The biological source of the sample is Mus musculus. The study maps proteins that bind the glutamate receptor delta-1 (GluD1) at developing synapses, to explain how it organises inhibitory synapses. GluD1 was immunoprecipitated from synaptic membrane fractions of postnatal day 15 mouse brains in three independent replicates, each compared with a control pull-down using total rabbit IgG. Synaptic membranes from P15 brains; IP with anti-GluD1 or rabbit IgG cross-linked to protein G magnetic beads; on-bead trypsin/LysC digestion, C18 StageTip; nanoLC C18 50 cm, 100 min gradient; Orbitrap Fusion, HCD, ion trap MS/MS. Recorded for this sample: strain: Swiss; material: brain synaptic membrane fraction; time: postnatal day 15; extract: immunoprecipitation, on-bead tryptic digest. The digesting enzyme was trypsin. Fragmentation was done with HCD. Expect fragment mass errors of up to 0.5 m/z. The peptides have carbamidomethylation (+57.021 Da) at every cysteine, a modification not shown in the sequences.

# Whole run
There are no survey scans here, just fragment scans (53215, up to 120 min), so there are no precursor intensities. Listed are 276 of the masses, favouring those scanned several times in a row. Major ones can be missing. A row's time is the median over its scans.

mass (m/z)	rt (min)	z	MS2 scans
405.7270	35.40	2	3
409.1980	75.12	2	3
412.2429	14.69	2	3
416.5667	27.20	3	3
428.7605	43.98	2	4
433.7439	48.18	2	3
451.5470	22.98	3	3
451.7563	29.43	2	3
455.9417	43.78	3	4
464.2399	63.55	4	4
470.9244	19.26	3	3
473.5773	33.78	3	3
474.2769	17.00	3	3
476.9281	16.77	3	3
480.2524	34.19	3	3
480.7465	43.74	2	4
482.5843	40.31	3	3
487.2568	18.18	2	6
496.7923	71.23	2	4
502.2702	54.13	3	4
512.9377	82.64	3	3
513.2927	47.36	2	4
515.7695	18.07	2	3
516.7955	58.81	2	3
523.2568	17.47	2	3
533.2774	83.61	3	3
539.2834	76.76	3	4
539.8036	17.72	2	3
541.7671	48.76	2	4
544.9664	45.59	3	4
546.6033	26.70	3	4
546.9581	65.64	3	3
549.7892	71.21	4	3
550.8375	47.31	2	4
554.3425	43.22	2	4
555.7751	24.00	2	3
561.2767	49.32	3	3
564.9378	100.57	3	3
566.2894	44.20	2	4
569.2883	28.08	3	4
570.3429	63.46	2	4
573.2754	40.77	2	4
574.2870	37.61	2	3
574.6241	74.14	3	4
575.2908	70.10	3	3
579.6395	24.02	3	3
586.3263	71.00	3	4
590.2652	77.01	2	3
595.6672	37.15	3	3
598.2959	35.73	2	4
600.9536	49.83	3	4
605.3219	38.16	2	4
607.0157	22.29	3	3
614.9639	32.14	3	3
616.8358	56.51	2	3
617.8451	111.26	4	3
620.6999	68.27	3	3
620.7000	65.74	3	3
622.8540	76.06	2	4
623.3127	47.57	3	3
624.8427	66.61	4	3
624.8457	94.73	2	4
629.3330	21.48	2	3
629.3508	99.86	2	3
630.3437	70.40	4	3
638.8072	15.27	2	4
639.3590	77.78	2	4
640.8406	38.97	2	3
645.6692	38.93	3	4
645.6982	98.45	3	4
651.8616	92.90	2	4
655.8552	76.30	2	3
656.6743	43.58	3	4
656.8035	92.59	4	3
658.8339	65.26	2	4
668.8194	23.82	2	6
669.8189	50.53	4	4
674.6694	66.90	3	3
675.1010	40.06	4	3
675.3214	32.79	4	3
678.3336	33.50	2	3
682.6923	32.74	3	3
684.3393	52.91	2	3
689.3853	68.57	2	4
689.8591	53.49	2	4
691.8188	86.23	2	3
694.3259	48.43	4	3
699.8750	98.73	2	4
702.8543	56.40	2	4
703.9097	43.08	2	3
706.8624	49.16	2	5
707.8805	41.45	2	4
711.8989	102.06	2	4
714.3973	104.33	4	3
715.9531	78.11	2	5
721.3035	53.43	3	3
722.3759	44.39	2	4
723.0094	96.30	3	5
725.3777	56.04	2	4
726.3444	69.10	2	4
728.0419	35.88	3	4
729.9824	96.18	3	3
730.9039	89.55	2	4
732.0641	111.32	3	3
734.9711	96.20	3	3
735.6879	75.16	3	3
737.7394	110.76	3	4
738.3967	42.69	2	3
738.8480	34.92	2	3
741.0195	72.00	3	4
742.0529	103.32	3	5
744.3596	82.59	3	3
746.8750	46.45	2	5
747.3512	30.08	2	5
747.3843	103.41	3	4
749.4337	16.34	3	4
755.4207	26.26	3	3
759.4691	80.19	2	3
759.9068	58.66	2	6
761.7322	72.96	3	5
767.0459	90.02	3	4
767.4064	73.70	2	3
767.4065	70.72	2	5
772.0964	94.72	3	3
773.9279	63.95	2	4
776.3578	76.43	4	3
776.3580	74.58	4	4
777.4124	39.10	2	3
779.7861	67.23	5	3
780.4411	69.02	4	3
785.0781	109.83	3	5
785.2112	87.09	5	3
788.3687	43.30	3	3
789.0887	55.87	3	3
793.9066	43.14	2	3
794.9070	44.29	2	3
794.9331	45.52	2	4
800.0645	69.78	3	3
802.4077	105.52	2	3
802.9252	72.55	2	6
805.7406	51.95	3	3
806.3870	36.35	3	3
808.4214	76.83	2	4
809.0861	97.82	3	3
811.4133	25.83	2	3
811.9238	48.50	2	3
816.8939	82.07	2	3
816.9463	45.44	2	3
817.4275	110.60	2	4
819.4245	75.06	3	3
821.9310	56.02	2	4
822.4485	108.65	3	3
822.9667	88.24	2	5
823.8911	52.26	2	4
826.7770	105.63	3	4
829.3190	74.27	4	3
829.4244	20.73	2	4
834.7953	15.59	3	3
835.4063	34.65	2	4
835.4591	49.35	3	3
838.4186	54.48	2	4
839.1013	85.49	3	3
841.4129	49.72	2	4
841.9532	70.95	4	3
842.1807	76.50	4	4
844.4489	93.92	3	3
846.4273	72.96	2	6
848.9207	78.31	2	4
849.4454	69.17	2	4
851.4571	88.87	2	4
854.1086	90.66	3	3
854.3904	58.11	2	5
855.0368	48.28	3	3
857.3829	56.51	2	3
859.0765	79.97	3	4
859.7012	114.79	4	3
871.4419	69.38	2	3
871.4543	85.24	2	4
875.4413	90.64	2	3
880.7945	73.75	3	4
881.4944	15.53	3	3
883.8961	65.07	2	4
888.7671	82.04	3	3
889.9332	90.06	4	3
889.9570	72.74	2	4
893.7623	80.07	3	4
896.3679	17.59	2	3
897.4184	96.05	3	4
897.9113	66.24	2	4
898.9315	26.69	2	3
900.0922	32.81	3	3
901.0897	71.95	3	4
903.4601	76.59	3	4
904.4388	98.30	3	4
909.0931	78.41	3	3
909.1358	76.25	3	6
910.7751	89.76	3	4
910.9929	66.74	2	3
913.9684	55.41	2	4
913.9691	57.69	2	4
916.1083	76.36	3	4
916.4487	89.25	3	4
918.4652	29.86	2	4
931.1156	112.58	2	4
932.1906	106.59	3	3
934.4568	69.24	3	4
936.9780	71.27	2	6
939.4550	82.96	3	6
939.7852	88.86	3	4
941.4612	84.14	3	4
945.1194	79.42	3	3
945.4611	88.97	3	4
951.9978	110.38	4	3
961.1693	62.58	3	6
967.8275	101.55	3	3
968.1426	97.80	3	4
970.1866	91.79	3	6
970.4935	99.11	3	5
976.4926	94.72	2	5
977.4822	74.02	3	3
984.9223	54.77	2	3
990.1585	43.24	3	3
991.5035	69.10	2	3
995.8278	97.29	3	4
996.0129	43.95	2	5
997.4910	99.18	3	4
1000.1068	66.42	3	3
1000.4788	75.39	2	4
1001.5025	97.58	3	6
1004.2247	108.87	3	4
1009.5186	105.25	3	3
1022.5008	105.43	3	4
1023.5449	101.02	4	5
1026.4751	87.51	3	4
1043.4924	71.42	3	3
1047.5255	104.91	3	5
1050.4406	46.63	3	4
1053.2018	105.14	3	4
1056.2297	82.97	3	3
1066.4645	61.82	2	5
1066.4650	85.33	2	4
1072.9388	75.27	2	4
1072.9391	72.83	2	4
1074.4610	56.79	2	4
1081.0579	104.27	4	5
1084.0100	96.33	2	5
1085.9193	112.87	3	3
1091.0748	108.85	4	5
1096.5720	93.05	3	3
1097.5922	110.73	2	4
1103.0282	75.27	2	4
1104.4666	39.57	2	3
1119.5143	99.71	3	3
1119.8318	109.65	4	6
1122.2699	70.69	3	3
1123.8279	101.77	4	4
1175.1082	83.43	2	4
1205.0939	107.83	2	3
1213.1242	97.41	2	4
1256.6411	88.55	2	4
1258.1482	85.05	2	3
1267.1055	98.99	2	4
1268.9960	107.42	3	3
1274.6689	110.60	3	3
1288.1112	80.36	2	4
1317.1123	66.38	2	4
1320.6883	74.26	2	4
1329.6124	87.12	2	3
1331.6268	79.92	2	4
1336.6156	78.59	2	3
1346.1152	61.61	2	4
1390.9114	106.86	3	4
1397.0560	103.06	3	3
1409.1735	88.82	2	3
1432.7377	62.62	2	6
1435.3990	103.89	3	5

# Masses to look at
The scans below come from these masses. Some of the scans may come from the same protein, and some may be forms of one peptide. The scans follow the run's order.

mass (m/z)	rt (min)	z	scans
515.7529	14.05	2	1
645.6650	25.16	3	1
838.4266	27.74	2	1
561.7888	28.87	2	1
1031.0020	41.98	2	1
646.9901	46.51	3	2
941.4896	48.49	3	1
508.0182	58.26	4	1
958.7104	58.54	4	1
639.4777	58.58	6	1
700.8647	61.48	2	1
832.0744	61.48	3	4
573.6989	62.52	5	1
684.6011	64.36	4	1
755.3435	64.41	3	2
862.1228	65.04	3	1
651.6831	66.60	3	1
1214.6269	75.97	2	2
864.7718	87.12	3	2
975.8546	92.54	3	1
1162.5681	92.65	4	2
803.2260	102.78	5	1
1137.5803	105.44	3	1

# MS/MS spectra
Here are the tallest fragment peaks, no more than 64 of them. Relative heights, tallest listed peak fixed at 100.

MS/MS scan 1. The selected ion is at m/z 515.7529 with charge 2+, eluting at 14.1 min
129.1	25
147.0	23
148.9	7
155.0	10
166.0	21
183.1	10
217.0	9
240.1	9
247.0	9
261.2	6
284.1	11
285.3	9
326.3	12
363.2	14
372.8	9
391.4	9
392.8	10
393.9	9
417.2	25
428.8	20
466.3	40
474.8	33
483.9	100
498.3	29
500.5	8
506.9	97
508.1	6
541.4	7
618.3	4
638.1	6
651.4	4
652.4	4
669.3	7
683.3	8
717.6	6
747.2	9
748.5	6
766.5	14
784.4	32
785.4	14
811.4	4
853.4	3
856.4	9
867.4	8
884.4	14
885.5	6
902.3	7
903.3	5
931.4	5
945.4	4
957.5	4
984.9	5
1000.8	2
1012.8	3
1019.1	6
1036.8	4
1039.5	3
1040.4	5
Proposed sequence: VM[+15.9949]DQKEHK
Probability: 0.99
Fragment matches: 506.9 -> p-H2O^2, 466.3 -> y7^2, 784.4 -> y6, 129.1 -> y1-H2O, 147.0 -> y1, 785.4 -> y6 13C, 884.4 -> b7, 326.3 -> y5-H2O^2, 284.1 -> y2, 392.8 -> y6^2, 247.0 -> b2, 856.4 -> a7, 747.2 -> b6, 867.4 -> b7-NH3, 669.3 -> y5, 541.4 -> y4, 885.5 -> b7 13C, 931.4 -> y7, 618.3 -> b5, 652.4 -> y5-NH3, 651.4 -> y5-H2O

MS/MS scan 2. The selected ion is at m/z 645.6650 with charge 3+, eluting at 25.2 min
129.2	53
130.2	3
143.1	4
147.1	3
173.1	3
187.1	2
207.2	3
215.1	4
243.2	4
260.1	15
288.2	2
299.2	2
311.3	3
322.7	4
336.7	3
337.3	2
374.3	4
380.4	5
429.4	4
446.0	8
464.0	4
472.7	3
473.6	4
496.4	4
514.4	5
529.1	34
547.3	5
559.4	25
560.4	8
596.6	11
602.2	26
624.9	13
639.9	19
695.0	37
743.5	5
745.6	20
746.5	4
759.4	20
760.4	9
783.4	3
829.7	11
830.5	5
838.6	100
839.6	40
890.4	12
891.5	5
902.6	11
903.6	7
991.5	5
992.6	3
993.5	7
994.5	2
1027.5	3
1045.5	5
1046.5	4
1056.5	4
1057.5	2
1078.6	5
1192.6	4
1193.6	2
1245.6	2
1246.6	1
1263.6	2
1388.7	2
Proposed sequence: MKGETPVNSTMSIGQARK
Probability: 0.99
Fragment matches: 838.6 -> y16^2, 129.2 -> y1-H2O, 695.0 -> y13^2, 602.2 -> y17^3, 559.4 -> y5, 745.6 -> y14^2, 759.4 -> y7, 639.9 -> p-H2O^3, 260.1 -> b2, 890.4 -> y8, 902.6 -> y17^2, 829.7 -> y16-H2O^2, 760.4 -> y7 13C, 446.0 -> y8^2 or b4, 560.4 -> y5 13C, 891.5 -> y8 13C, 1045.5 -> b10, 547.3 -> b5, 1078.6 -> y10, 743.5 -> b7, 991.5 -> y9, 1192.6 -> y11, 429.4 -> b8^2, 243.2 -> b2-NH3, 322.7 -> b6^2, 496.4 -> y9^2, 374.3 -> y3, 1046.5 -> b10 13C, 992.6 -> y9 13C, 336.7 -> y6^2, 472.7 -> b9^2, 1027.5 -> b10-H2O, 147.1 -> y1, 1193.6 -> y11 13C, 1263.6 -> b12, 299.2 -> b3-H2O, 1245.6 -> b12-H2O, 1388.7 -> y13

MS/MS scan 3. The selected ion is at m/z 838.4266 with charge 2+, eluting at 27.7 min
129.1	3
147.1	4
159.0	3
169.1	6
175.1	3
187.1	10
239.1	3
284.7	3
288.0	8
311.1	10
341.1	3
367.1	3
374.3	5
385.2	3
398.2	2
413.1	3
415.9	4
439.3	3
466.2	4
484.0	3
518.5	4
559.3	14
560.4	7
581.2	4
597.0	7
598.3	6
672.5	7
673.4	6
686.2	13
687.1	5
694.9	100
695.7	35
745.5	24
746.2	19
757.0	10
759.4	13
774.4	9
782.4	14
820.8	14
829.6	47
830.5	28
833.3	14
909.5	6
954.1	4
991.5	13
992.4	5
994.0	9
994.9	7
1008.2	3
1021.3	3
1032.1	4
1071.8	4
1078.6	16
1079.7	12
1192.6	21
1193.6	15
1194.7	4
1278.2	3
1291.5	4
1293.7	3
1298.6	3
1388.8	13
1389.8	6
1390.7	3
Relative to scan 2, this peptide measures about 259.13 Da lighter. Recurring here: scan 2's y5, y7, y9, y10, y11, y13, y13^2 and y14^2. Shifted by that mass: that scan's b5 to 288.0 (b3 here).
Proposed sequence: GETPVNSTMSIGQARK
Probability: 0.99
Fragment matches: 694.9 -> y13^2, 829.6 -> p-H2O^2, 745.5 -> y14^2, 1192.6 -> y11, 1078.6 -> y10, 1193.6 -> y11 13C, 559.3 -> y5, 991.5 -> y9, 759.4 -> y7, 1388.8 -> y13, 1079.7 -> y10 13C, 187.1 -> b2, 288.0 -> b3, 597.0 -> y11^2, 672.5 -> y6, 598.3 -> b6, 169.1 -> b2-H2O, 1389.8 -> y13 13C, 992.4 -> y9 13C, 374.3 -> y3, 581.2 -> b6-NH3, 466.2 -> b5-H2O, 147.1 -> y1, 129.1 -> y1-H2O, 159.0 -> a2, 367.1 -> b4-H2O, 385.2 -> b4

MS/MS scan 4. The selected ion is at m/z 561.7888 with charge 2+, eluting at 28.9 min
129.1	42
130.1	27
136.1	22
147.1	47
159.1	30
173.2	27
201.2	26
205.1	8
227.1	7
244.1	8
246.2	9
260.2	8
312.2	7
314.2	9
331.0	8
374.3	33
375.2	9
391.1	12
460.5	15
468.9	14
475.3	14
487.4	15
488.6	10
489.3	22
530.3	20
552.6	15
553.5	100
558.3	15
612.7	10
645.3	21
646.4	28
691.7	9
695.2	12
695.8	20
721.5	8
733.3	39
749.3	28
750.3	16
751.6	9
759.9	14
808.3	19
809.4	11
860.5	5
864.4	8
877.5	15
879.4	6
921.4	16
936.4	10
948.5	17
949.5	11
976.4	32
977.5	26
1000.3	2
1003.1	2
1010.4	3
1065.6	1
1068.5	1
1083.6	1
Proposed sequence: WGSFRDAGVK
Probability: 0.99
Fragment matches: 147.1 -> y1, 129.1 -> y1-H2O, 374.3 -> y4, 976.4 -> b9, 749.3 -> b6, 489.3 -> y5, 645.3 -> y6, 750.3 -> b6 13C, 552.6 -> p-H2O^2, 877.5 -> b8, 468.9 -> y9^2, 936.4 -> y9, 246.2 -> y2, 375.2 -> y4 13C, 244.1 -> b2, 331.0 -> b3, 227.1 -> b2-NH3, 879.4 -> y8, 860.5 -> b8-NH3

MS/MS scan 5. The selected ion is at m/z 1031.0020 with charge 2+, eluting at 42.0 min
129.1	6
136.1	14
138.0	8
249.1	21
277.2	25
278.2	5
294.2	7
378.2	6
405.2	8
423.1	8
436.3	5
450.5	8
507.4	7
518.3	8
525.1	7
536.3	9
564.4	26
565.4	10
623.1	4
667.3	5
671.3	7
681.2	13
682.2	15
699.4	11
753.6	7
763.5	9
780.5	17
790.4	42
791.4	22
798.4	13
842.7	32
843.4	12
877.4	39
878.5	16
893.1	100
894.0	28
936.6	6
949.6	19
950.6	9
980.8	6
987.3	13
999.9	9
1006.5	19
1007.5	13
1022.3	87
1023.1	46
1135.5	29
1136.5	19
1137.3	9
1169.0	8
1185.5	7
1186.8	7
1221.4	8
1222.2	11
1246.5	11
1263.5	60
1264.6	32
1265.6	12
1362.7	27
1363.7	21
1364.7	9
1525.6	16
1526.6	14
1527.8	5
Proposed sequence: YLTGTYVQEESPEGGRFK
Probability: 0.99
Fragment matches: 893.1 -> y16^2, 1022.3 -> p-H2O^2, 1263.5 -> y11, 790.4 -> y7, 877.4 -> y8, 1264.6 -> y11 13C, 842.7 -> y15^2, 1135.5 -> y10, 1362.7 -> y12, 564.4 -> y5, 277.2 -> b2, 791.4 -> y7 13C, 249.1 -> a2, 1363.7 -> y12 13C, 1006.5 -> y9, 1136.5 -> y10 13C, 949.6 -> y17^2, 780.5 -> b7-H2O, 1525.6 -> y13, 878.5 -> y8 13C, 1526.6 -> y13 13C, 681.2 -> b6-H2O, 1007.5 -> y9 13C, 798.4 -> b7, 1246.5 -> y11-NH3, 699.4 -> b6, 565.4 -> y5 13C, 536.3 -> b5, 763.5 -> y13^2, 518.3 -> b5-H2O, 507.4 -> y4, 671.3 -> a6, 294.2 -> y2, 378.2 -> b3, 129.1 -> y1-H2O

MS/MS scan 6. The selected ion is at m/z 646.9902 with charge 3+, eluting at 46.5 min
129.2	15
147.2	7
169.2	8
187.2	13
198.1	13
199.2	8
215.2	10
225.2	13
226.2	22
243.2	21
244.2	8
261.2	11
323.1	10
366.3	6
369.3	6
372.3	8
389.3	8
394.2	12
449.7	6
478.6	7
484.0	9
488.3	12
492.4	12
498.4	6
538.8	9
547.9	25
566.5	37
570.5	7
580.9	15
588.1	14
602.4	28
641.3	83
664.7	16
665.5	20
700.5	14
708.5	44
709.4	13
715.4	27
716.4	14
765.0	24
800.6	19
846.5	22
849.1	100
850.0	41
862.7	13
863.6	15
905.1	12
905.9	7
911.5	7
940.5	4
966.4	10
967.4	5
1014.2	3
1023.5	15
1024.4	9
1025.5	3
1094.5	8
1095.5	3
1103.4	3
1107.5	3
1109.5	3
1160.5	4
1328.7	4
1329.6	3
Proposed sequence: QNPALSPAHGGAGPTFNFR
Probability: 0.99
Fragment matches: 849.1 -> y17^2, 641.3 -> p-H2O^3, 708.5 -> b7 or y14^2, 566.5 -> y17^3, 765.0 -> y15^2, 226.2 -> b2-NH3, 243.2 -> b2, 800.6 -> y16^2 or b17-H2O^2, 664.7 -> y13^2, 580.9 -> y11^2, 1023.5 -> y10, 225.2 -> b2-H2O, 394.2 -> b4-NH3, 966.4 -> y9, 323.1 -> b3-NH3, 215.2 -> a2, 1024.4 -> y10 13C, 484.0 -> y9^2, 449.7 -> b9-H2O^2, 967.4 -> y9 13C, 1160.5 -> y11, 1328.7 -> y13, 1329.6 -> y13 13C

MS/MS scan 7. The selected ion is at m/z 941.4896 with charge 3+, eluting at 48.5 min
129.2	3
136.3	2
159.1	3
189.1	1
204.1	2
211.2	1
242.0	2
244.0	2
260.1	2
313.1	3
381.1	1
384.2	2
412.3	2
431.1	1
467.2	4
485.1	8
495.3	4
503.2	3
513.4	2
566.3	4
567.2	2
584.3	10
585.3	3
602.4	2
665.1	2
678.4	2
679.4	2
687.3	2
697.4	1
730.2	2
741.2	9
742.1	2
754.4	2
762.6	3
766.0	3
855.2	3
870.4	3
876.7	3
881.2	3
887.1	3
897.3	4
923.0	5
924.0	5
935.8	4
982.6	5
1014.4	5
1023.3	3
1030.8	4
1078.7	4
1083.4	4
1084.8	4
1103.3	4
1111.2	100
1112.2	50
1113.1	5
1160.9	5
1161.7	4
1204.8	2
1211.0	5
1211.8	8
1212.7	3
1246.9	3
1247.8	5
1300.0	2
Proposed sequence: SATAATVPPAAPAGEGGPPAPPPNLTSNRR
Probability: 0.90
Fragment matches: 1111.2 -> y23^2, 584.3 -> b7-H2O, 741.2 -> y23^3, 485.1 -> b6-H2O, 1160.9 -> y24^2, 585.3 -> b7-H2O 13C, 503.2 -> b6, 159.1 -> b2, 766.0 -> y15^2

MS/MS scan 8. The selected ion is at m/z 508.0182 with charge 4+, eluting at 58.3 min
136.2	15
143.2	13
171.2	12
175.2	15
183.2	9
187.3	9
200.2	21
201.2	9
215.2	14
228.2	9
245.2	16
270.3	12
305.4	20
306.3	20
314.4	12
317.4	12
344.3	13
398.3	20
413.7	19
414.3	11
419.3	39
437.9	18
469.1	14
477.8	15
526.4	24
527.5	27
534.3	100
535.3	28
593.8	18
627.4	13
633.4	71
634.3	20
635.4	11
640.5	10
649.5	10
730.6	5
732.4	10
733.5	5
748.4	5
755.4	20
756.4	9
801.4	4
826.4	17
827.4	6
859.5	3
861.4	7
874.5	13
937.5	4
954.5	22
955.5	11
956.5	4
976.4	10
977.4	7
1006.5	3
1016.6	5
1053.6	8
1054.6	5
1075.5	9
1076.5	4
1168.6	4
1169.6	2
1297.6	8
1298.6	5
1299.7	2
Proposed sequence: RLQQTQAQVDEVVDIMR
Probability: 0.99
Fragment matches: 534.3 -> y4, 633.4 -> y5, 419.3 -> y3, 535.3 -> y4 13C, 527.5 -> b9^2, 526.4 -> b4, 954.5 -> b8, 634.3 -> y5 13C, 398.3 -> b3, 755.4 -> b6, 413.7 -> b7^2, 826.4 -> b7, 175.2 -> y1, 477.8 -> b8^2, 627.4 -> b5, 314.4 -> b5^2, 270.3 -> b2, 317.4 -> y5^2, 955.5 -> b8 13C, 649.5 -> b11^2, 976.4 -> y8, 640.5 -> b11-H2O^2, 732.4 -> y6, 756.4 -> b6 13C, 1075.5 -> y9, 1297.6 -> b11, 1053.6 -> b9, 977.4 -> y8 13C, 861.4 -> y7, 827.4 -> b7 13C, 748.4 -> b13^2, 1298.6 -> b11 13C, 733.5 -> y6 13C, 1054.6 -> b9 13C, 1168.6 -> b10, 1076.5 -> y9 13C, 1169.6 -> b10 13C

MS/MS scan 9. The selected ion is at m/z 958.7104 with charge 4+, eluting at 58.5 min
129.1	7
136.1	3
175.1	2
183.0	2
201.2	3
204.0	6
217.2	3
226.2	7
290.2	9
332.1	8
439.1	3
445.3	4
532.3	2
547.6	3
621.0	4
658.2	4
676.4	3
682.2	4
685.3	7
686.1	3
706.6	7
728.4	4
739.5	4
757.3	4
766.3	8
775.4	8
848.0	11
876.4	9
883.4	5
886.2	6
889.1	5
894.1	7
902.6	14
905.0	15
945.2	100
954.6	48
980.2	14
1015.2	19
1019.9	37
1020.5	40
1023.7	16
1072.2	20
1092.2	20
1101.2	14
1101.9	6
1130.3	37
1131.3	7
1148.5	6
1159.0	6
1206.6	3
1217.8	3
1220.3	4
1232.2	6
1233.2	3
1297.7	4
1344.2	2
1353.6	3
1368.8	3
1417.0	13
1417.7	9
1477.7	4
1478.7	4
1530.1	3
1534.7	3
Proposed sequence: SEDLSSGVPKPPAASILHSHSYSDEFGPSGTDFTRR
Probability: 0.99
Fragment matches: 945.2 -> y26^3, 954.6 -> p-H2O^4, 1130.3 -> y32^3, 1019.9 -> y28^3, 1092.2 -> y19^2, 1072.2 -> y30^3, 1023.7 -> y18^2, 902.6 -> y16-H2O^2, 1101.2 -> y31^3, 980.2 -> y17^2, 1417.0 -> y26^2, 290.2 -> y4^2, 332.1 -> b3, 775.4 -> b8, 685.3 -> y12^2, 894.1 -> b18^2, 1148.5 -> y20^2, 1232.2 -> b24^2, 658.2 -> b7-H2O, 621.0 -> y11^2, 757.3 -> b8-H2O, 445.3 -> b4, 136.1 -> immonium Y, 217.2 -> b2, 532.3 -> b5, 175.1 -> y1

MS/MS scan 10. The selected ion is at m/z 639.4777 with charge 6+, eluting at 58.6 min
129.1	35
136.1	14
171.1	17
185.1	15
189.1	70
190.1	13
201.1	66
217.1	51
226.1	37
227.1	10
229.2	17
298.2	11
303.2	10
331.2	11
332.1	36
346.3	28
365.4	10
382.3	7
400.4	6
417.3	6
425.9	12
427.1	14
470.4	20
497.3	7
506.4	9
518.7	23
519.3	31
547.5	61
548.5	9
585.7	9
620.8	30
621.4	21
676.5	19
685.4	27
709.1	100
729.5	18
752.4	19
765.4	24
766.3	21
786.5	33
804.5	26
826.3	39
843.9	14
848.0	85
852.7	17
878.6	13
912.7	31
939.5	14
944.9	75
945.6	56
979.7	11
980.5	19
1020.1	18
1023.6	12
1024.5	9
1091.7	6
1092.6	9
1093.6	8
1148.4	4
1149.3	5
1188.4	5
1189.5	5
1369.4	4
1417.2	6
Same neutral mass as scan 9, in a different charge state and at about the same time. Recurring here: scan 9's b3, y11^2, y12^2, y18^2, y20^2, y26^2, y26^3 and y28^3.
Proposed sequence: SEDLSSGVPKPPAASILHSHSYSDEFGPSGTDFTRR
Probability: 0.99
Fragment matches: 944.9 -> y26^3, 189.1 -> a2, 547.5 -> y10^2, 217.1 -> b2, 332.1 -> b3, 786.5 -> y14^2, 912.7 -> y25^3, 620.8 -> y11^2, 685.4 -> y12^2, 470.4 -> y8^2, 676.5 -> b7 or y5-H2O, 1020.1 -> y28^3, 852.7 -> y7, 939.5 -> y8, 136.1 -> immonium Y, 427.1 -> y7^2 or b4-H2O, 1023.6 -> y18^2, 331.2 -> y2, 1417.2 -> y26^2, 417.3 -> a4, 1148.4 -> y20^2

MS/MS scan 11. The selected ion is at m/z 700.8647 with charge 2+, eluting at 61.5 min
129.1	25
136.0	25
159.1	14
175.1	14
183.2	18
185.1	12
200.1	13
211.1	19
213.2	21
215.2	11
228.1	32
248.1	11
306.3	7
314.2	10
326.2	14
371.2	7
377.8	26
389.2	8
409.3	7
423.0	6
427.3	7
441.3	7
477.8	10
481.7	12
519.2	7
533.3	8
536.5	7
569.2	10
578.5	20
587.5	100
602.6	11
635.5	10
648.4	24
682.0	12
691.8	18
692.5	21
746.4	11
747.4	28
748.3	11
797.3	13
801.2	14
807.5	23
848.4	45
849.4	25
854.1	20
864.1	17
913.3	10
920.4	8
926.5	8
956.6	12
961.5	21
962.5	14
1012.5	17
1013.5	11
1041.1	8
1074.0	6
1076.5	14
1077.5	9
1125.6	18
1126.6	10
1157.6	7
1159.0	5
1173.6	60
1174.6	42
Proposed sequence: INPDLTVENVMR
Probability: 0.99
Fragment matches: 587.5 -> y10^2, 1173.6 -> y10, 848.4 -> y7, 1174.6 -> y10 13C, 228.1 -> b2, 747.4 -> y6, 849.4 -> y7 13C, 648.4 -> y5, 961.5 -> y8, 211.1 -> b2-NH3, 691.8 -> p-H2O^2, 1076.5 -> y9, 175.1 -> y1, 962.5 -> y8 13C, 200.1 -> a2, 748.3 -> y6 13C, 306.3 -> y2, 519.2 -> y4

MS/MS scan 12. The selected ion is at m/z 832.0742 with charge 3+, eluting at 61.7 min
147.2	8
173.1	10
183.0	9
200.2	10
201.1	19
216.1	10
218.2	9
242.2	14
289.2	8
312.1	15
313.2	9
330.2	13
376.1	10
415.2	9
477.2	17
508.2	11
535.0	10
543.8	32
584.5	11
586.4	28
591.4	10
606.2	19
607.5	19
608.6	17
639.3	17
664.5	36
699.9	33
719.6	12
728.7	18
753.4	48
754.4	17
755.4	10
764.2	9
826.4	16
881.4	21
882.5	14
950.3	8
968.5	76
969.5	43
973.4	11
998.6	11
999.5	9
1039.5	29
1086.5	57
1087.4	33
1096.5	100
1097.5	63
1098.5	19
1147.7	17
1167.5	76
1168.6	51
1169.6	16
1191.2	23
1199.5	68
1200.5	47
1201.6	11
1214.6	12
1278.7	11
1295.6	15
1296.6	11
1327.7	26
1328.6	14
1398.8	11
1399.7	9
Proposed sequence: LSELDDRADALQAGASQFETSAAK
Probability: 0.99
Fragment matches: 1096.5 -> y11, 1167.5 -> y12, 968.5 -> y9, 1199.5 -> b11, 1097.5 -> y11 13C, 1086.5 -> b10, 1168.6 -> y12 13C, 753.4 -> y7, 1200.5 -> b11 13C, 969.5 -> y9 13C, 664.5 -> b12^2, 1087.4 -> b10 13C, 699.9 -> b13^2, 543.8 -> b10^2, 1039.5 -> y10, 1327.7 -> b12, 1191.2 -> y23^2, 881.4 -> y8, 606.2 -> y6, 201.1 -> b2, 728.7 -> b14^2, 754.4 -> y7 13C, 1147.7 -> y22^2, 477.2 -> y5, 639.3 -> y13-H2O^2, 826.4 -> p-H2O^3, 1295.6 -> y13, 312.1 -> b3-H2O, 1328.6 -> b12 13C, 882.5 -> y8 13C, 330.2 -> b3, 584.5 -> y12^2, 1296.6 -> y13 13C, 1398.8 -> b13, 508.2 -> b9^2, 200.2 -> y2-H2O, 173.1 -> a2, 376.1 -> y4, 183.0 -> b2-H2O, 1399.7 -> b13 13C, 218.2 -> y2, 415.2 -> b7^2 or a4, 764.2 -> b15^2, 950.3 -> y9-H2O, 289.2 -> y3, 147.2 -> y1

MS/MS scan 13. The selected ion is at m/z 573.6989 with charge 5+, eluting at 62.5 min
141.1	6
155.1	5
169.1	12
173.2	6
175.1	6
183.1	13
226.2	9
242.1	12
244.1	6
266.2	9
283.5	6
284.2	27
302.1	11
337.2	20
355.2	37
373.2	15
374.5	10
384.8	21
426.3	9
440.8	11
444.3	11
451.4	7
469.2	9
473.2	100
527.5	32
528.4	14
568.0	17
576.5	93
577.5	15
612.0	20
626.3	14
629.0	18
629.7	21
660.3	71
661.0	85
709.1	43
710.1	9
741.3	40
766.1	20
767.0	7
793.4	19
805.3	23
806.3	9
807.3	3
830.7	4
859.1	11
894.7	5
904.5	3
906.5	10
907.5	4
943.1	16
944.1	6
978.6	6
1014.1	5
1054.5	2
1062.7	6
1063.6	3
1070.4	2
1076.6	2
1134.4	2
Proposed sequence: [+42.0106]-SATAATVPPAAPAGEGGPPAPPPNLTSNRR
Probability: 0.99
Fragment matches: 576.5 -> y10^2, 660.3 -> y12^2, 709.1 -> y22^3 or y13^2, 741.3 -> b8 or y23^3, 355.2 -> b4-H2O, 284.2 -> b3-H2O, 766.1 -> y15^2, 612.0 -> y11^2, 629.0 -> y19^3, 943.1 -> y19^2, 373.2 -> b4, 626.3 -> b7-H2O, 183.1 -> b2-H2O, 859.1 -> y17^2, 444.3 -> b5, 302.1 -> b3, 426.3 -> b5-H2O, 173.2 -> a2, 1062.7 -> y22^2, 978.6 -> y20^2, 175.1 -> y1, 894.7 -> y18^2, 1014.1 -> y21^2, 830.7 -> y16^2, 1054.5 -> y9

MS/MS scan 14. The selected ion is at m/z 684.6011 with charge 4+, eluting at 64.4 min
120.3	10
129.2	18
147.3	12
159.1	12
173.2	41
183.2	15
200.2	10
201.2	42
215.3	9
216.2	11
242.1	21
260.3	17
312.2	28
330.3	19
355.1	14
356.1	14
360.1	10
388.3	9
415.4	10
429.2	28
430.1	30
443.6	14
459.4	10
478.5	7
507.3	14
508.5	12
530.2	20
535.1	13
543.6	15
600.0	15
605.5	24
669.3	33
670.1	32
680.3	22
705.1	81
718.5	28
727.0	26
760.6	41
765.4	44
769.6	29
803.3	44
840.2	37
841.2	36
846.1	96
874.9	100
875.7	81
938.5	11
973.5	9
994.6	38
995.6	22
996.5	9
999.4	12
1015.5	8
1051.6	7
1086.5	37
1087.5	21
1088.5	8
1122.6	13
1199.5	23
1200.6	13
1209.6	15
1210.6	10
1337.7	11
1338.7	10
Compared with scan 12, the neutral mass is about 241.17 Da heavier. The peaks in common include scan 12's b2, b3, b10, b11 and y1. Shifted by that mass: that scan's y2 to 459.4 (y4 here), y5 to 718.5 (y7 here), y7 to 994.6 (y9 here), y8 to 1122.6 (y10 here), y9 to 1209.6 (y11 here).
Proposed sequence: LSELDDRADALQAGASQFETSAAKLK
Probability: 0.99
Fragment matches: 874.9 -> y25^3, 846.1 -> y24^3, 705.1 -> y14^2, 765.4 -> y22^3, 201.2 -> b2, 173.2 -> a2, 994.6 -> y9, 1086.5 -> b10, 669.3 -> y13^2, 312.2 -> b3-H2O, 718.5 -> y7, 727.0 -> y21^3, 605.5 -> y11^2, 1199.5 -> b11, 995.6 -> y9 13C, 680.3 -> p-H2O^4, 1087.5 -> b10 13C, 242.1 -> y2-H2O, 330.3 -> b3, 129.2 -> y1-H2O, 260.3 -> y2, 1209.6 -> y11, 183.2 -> b2-H2O, 1200.6 -> b11 13C, 1122.6 -> y10, 147.3 -> y1, 1337.7 -> y13, 415.4 -> b7^2 or a4, 1338.7 -> y13 13C, 459.4 -> y4, 1210.6 -> y11 13C, 388.3 -> y3, 1015.5 -> b9

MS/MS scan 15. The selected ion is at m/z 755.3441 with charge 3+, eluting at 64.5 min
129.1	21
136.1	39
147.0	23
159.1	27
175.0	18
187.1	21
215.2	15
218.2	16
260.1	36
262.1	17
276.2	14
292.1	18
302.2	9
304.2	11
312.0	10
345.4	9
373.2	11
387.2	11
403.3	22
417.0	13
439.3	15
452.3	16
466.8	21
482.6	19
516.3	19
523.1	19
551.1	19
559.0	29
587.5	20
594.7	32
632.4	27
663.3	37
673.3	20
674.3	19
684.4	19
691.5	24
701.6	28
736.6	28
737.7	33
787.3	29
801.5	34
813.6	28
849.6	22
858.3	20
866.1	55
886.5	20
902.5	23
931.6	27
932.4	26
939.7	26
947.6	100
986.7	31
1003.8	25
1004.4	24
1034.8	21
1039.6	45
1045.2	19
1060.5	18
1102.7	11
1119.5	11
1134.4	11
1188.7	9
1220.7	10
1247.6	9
Proposed sequence: NMVNGEDGEDSKRASAGEIER
Probability: 0.25
Close rivals: EQKVM[+15.9949]GEDSYDVGFPYLDR (confidence 0.10)
Fragment matches for the leading candidate: 866.1 -> y16-H2O^2, 801.5 -> y15-H2O^2, 559.0 -> y10^2, 516.3 -> b5, 175.0 -> y1, 218.2 -> a2, 417.0 -> y8^2 or y3, 304.2 -> y2, 373.2 -> y10^3, 302.2 -> y5^2

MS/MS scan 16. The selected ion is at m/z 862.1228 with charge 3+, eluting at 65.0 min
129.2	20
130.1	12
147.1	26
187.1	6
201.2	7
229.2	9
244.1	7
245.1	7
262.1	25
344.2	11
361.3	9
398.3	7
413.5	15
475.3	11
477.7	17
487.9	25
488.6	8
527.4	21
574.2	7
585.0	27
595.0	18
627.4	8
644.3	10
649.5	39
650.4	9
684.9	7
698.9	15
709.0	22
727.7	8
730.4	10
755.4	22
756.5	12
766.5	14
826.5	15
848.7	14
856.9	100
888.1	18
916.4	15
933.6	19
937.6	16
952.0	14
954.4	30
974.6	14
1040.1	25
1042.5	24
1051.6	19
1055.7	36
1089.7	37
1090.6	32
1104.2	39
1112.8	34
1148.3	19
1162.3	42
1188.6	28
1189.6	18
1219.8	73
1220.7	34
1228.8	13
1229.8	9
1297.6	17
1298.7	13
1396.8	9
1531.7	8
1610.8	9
Compared with scan 8, the neutral mass is about 555.30 Da heavier. The peaks in common include scan 8's b5, b6, b7, b8, b8^2, b9^2, b11 and b11^2. Shifted by that mass, divided by the ion's charge: that scan's y1 to 730.4 (y6 here), y3 to 974.6 (y8 here), y4 to 1089.7 (y9 here), y5 to 1188.6 (y10 here), y5^2 to 595.0 (y10^2 here).
Proposed sequence: RLQQTQAQVDEVVDIMRVNVDK
Probability: 0.99
Fragment matches: 1219.8 -> b21^2, 1162.3 -> b20^2, 649.5 -> b11^2, 1089.7 -> y9, 1055.7 -> b18^2, 1112.8 -> b19^2, 1090.6 -> y9 13C, 954.4 -> b8, 1188.6 -> y10, 585.0 -> b10^2, 147.1 -> y1, 262.1 -> y2, 487.9 -> y8^2, 709.0 -> y12^2, 755.4 -> b6, 527.4 -> b9^2, 129.2 -> a1 or y1-H2O, 1189.6 -> y10 13C, 595.0 -> y10^2, 1297.6 -> b11, 477.7 -> b8^2, 826.5 -> b7, 698.9 -> b12^2, 974.6 -> y8, 766.5 -> y13^2, 1298.7 -> b11 13C, 756.5 -> b6 13C, 475.3 -> y4, 344.2 -> y3-NH3, 644.3 -> y11^2, 730.4 -> y6, 1396.8 -> b12, 361.3 -> y3, 1610.8 -> b14, 1531.7 -> y13, 627.4 -> b5, 244.1 -> y2-H2O, 574.2 -> y5, 398.3 -> b3

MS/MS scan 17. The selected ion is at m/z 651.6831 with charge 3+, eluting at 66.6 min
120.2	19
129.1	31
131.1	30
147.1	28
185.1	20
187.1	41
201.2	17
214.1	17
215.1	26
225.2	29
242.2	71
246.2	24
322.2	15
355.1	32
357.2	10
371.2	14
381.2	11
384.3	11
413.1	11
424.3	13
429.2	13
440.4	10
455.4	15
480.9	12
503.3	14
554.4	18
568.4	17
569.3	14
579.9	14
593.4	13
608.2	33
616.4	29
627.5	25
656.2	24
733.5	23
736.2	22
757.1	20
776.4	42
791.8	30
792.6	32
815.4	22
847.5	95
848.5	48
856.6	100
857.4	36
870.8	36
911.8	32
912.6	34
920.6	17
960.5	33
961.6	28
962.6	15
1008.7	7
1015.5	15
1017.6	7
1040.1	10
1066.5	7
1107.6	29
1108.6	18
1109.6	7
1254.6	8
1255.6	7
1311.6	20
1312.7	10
Proposed sequence: IQEGTLGFFIASDAKEVK
Probability: 0.99
Fragment matches: 856.6 -> y16^2, 847.5 -> y8, 242.2 -> b2, 848.5 -> y8 13C, 776.4 -> y7, 960.5 -> y9, 129.1 -> y1-H2O, 791.8 -> y15^2, 225.2 -> b2-NH3, 1107.6 -> y10, 147.1 -> y1, 246.2 -> y2, 656.2 -> y12^2, 1311.6 -> y12, 120.2 -> immonium F, 554.4 -> y10^2, 1108.6 -> y10 13C, 920.6 -> y17^2, 214.1 -> a2, 503.3 -> y4, 371.2 -> b3, 480.9 -> y9^2, 1312.7 -> y12 13C, 357.2 -> y3-H2O, 1254.6 -> y11, 1255.6 -> y11 13C

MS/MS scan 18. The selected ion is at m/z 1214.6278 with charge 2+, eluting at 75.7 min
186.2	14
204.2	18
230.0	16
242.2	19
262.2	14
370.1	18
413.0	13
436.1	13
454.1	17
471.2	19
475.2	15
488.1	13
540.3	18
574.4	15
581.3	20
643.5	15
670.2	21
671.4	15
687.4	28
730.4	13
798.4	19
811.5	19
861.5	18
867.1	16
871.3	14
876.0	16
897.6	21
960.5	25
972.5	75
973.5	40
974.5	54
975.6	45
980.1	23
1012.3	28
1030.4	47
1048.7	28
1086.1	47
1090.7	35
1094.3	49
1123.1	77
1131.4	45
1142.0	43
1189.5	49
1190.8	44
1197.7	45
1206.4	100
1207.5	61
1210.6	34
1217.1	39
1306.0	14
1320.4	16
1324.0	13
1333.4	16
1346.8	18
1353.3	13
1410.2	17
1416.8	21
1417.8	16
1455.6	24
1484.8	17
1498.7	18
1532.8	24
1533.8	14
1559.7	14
Compared with scan 16, the neutral mass is about 156.11 Da lighter. Recurring here: that scan's y2, y4, y5, y6 and y8. Moved by the same mass: scan 16's b3 to 242.2 (b2 here), b5 to 471.2 (b4 here), b7 to 670.2 (b6 here), b8 to 798.4 (b7 here).
Proposed sequence: LQQTQAQVDEVVDIMRVNVDK
Probability: 0.99
Fragment matches: 974.5 -> y8, 1094.3 -> y19^2, 1030.4 -> y18^2, 1012.3 -> b9, 670.2 -> b6, 1416.8 -> y12, 897.6 -> b8, 581.3 -> b5-H2O, 798.4 -> b7, 242.2 -> b2, 471.2 -> b4, 370.1 -> b3, 861.5 -> y7, 454.1 -> b4-NH3, 1417.8 -> y12 13C, 475.2 -> y4, 574.4 -> y5, 262.2 -> y2, 730.4 -> y6

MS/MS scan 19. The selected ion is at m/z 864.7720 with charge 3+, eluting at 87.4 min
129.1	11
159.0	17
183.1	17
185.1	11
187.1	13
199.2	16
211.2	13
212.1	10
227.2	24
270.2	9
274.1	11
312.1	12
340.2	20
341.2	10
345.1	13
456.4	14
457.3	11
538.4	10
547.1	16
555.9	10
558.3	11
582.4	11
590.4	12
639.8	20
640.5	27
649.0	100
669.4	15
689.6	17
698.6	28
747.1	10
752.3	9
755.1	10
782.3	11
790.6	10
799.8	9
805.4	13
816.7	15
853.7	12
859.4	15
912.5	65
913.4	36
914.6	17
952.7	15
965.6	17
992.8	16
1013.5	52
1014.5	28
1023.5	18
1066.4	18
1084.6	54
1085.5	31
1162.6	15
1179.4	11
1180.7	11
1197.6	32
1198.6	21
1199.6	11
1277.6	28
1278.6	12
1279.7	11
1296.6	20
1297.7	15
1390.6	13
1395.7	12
Proposed sequence: QTLMHLDIASADVLATPQETYFK
Probability: 0.90
Fragment matches: 649.0 -> y11^2 or b12^2, 912.5 -> y7, 1084.6 -> y9, 1013.5 -> y8, 913.4 -> y7 13C, 1197.6 -> y10, 1085.5 -> y9 13C, 1014.5 -> y8 13C, 698.6 -> b13^2, 1198.6 -> y10 13C, 1296.6 -> y11 or b12, 1023.5 -> b9, 689.6 -> b13-H2O^2, 1395.7 -> b13, 129.1 -> y1-H2O, 582.4 -> b11-H2O^2, 558.3 -> y4, 790.6 -> b15^2, 555.9 -> b10^2, 755.1 -> b14^2

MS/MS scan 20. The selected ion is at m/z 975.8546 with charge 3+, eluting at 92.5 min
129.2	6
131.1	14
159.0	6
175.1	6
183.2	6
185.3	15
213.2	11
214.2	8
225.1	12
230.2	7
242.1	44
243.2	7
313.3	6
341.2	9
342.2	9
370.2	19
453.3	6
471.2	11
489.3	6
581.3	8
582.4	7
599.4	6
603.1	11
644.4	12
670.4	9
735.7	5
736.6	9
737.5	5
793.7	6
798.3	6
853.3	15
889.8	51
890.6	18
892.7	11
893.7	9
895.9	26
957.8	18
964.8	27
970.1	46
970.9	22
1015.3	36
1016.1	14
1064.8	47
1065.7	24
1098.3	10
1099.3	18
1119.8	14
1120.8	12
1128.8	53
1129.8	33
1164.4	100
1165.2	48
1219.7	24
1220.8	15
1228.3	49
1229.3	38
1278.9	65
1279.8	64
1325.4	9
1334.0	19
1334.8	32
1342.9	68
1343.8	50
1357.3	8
Relative to scan 18, this peptide measures about 497.30 Da heavier. Shared peaks include scan 18's b2, b3, b4 and b7. Shifted by that mass, divided by the ion's charge: that scan's y18^2 to 1278.9 (y22^2 here), y19^2 to 1342.9 (y23^2 here).
Proposed sequence: LQQTQAQVDEVVDIMRVNVDKVLER
Probability: 0.99
Fragment matches: 1164.4 -> y20^2, 1342.9 -> y23^2, 1278.9 -> y22^2, 1128.8 -> y19^2, 1228.3 -> y21^2, 1064.8 -> y18^2, 970.1 -> p-H2O^3, 242.1 -> b2, 1015.3 -> y17^2, 895.9 -> y23^3, 370.2 -> b3, 957.8 -> y16^2, 1119.8 -> y19-H2O^2, 644.4 -> y5, 225.1 -> b2-NH3, 471.2 -> b4, 736.6 -> y12^2, 670.4 -> b6 or b12^2, 581.3 -> b5-H2O, 798.3 -> b7, 599.4 -> b5, 175.1 -> y1, 453.3 -> b4-H2O

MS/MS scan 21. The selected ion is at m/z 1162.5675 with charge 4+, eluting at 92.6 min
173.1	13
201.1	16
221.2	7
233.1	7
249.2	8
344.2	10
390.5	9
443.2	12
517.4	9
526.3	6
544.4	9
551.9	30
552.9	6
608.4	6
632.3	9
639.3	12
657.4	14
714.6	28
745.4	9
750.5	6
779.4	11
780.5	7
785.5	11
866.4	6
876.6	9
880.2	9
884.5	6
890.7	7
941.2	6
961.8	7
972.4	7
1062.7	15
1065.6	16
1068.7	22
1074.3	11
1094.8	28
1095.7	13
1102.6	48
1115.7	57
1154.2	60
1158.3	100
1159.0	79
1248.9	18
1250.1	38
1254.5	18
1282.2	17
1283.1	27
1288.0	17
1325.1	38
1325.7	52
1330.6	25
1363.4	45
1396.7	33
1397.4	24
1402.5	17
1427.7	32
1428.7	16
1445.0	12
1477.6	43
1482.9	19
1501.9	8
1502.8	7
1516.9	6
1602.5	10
Proposed sequence: none found

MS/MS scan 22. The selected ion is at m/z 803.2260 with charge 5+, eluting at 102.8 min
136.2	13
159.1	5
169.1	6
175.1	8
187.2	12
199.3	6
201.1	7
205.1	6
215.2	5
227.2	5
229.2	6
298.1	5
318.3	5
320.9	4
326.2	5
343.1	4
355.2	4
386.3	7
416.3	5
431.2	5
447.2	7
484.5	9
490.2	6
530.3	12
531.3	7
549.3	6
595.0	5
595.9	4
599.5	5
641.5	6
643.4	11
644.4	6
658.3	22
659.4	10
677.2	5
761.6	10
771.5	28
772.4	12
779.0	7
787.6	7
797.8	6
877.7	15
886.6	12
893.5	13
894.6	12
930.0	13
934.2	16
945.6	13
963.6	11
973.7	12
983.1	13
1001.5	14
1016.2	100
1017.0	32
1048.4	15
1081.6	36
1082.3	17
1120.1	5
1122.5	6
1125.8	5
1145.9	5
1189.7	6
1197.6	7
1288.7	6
Proposed sequence: AEIQRFESVHPNIYSIYELLERVEEPVLQNQIR
Probability: 0.90
Fragment matches: 1081.6 -> b27^3, 771.5 -> y6, 658.3 -> y5, 934.2 -> b16-H2O^2, 1048.4 -> b26^3, 930.0 -> b23^3, 136.2 -> immonium Y, 983.1 -> y16^2, 772.4 -> y6 13C, 886.6 -> b15^2, 530.3 -> y4, 761.6 -> b13^2, 659.4 -> y5 13C, 484.5 -> y8^2, 175.1 -> y1, 386.3 -> y6^2, 201.1 -> b2, 1197.6 -> b10, 599.5 -> b10^2, 1145.9 -> b19^2, 416.3 -> y3

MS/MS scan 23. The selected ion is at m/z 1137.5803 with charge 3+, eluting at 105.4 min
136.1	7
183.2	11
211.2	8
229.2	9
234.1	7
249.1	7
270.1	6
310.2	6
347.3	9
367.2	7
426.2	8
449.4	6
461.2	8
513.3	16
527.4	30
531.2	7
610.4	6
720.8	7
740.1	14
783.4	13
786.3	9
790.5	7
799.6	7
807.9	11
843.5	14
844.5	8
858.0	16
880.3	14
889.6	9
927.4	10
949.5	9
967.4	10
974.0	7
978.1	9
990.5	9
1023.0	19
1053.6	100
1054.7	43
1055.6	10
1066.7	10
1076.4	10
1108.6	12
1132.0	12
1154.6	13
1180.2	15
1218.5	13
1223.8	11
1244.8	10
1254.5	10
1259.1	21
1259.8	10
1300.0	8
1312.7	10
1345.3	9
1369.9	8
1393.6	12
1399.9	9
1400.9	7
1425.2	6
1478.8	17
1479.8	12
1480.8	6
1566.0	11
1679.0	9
Proposed sequence: YSLNTDSSVSYIDSTVISPDNVPLGPGTAILSK
Probability: 0.90
Fragment matches: 1053.6 -> y11, 1054.7 -> y11 13C, 527.4 -> y11^2, 1478.8 -> y15, 858.0 -> b16-H2O^2, 513.3 -> y5-H2O, 843.5 -> y9, 740.1 -> y15^2, 783.4 -> y16^2, 1479.8 -> y15 13C, 1312.7 -> b12-H2O, 967.4 -> b9, 949.5 -> b9-H2O, 889.6 -> y18^2, 1679.0 -> y17, 347.3 -> y3, 844.5 -> y9 13C, 461.2 -> b4-NH3, 234.1 -> y2

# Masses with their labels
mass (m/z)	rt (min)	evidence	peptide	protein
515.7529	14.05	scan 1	VM[+15.9949]DQKEHK	Hnrnpd
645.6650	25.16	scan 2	MKGETPVNSTMSIGQARK	Gng3
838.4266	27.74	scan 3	GETPVNSTMSIGQARK	Gng3
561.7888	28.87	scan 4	WGSFRDAGVK	Agk
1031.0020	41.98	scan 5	YLTGTYVQEESPEGGRFK	Agap1 (or a close relative)
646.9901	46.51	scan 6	QNPALSPAHGGAGPTFNFR	Stox2
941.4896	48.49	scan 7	SATAATVPPAAPAGEGGPPAPPPNLTSNRR	Vamp2
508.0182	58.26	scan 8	RLQQTQAQVDEVVDIMR	Vamp2
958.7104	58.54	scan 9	SEDLSSGVPKPPAASILHSHSYSDEFGPSGTDFTRR	Syngap1
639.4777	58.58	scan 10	SEDLSSGVPKPPAASILHSHSYSDEFGPSGTDFTRR	Syngap1
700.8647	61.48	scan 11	INPDLTVENVMR	Stox2
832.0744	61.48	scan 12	LSELDDRADALQAGASQFETSAAK	Vamp2 (or a close relative)
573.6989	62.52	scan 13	[+42.0106]-SATAATVPPAAPAGEGGPPAPPPNLTSNRR	Vamp2
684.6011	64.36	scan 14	LSELDDRADALQAGASQFETSAAKLK	Vamp2 (or a close relative)
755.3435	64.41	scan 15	NMVNGEDGEDSKRASAGEIER (only a guess)	-
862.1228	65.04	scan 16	RLQQTQAQVDEVVDIMRVNVDK	Vamp2
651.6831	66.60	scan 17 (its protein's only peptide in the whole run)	IQEGTLGFFIASDAKEVK	Kcnma1 (rests on one peptide)
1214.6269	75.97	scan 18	LQQTQAQVDEVVDIMRVNVDK	Vamp2
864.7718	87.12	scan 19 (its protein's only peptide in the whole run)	QTLMHLDIASADVLATPQETYFK	Map3k13 (rests on one peptide)
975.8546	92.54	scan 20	LQQTQAQVDEVVDIMRVNVDKVLER	Vamp2
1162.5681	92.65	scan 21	unassigned	-
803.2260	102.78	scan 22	AEIQRFESVHPNIYSIYELLERVEEPVLQNQIR	Agap1
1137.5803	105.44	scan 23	YSLNTDSSVSYIDSTVISPDNVPLGPGTAILSK	Cdc27

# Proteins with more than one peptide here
- Scans 2 and 3: 2 peptides of Guanine nucleotide-binding protein G(I)/G(S)/G(O) subunit gamma-3 (Gng3, P63216). These scans cover residues 1-18 of its 75 residues.
- Scans 5 and 22: 2 peptides of Arf-GAP with GTPase, ANK repeat and PH domain-containing protein 1 (Agap1, Q8BXK8). These scans cover residues 15-47 and 91-108 of its 857 residues. 1 of the peptides could also come from a close relative.
- Scans 6 and 11: 2 peptides of Storkhead-box protein 2 (Stox2, Q499E5). These scans cover residues 318-329 and 881-899 of its 926 residues.
- Scans 7, 8, 12, 13, 14, 16, 18 and 20: 7 peptides of Vesicle-associated membrane protein 2 (Vamp2, P63044). These scans cover residues 2-56 and 60-85 of its 116 residues. 2 of the peptides could also come from a close relative.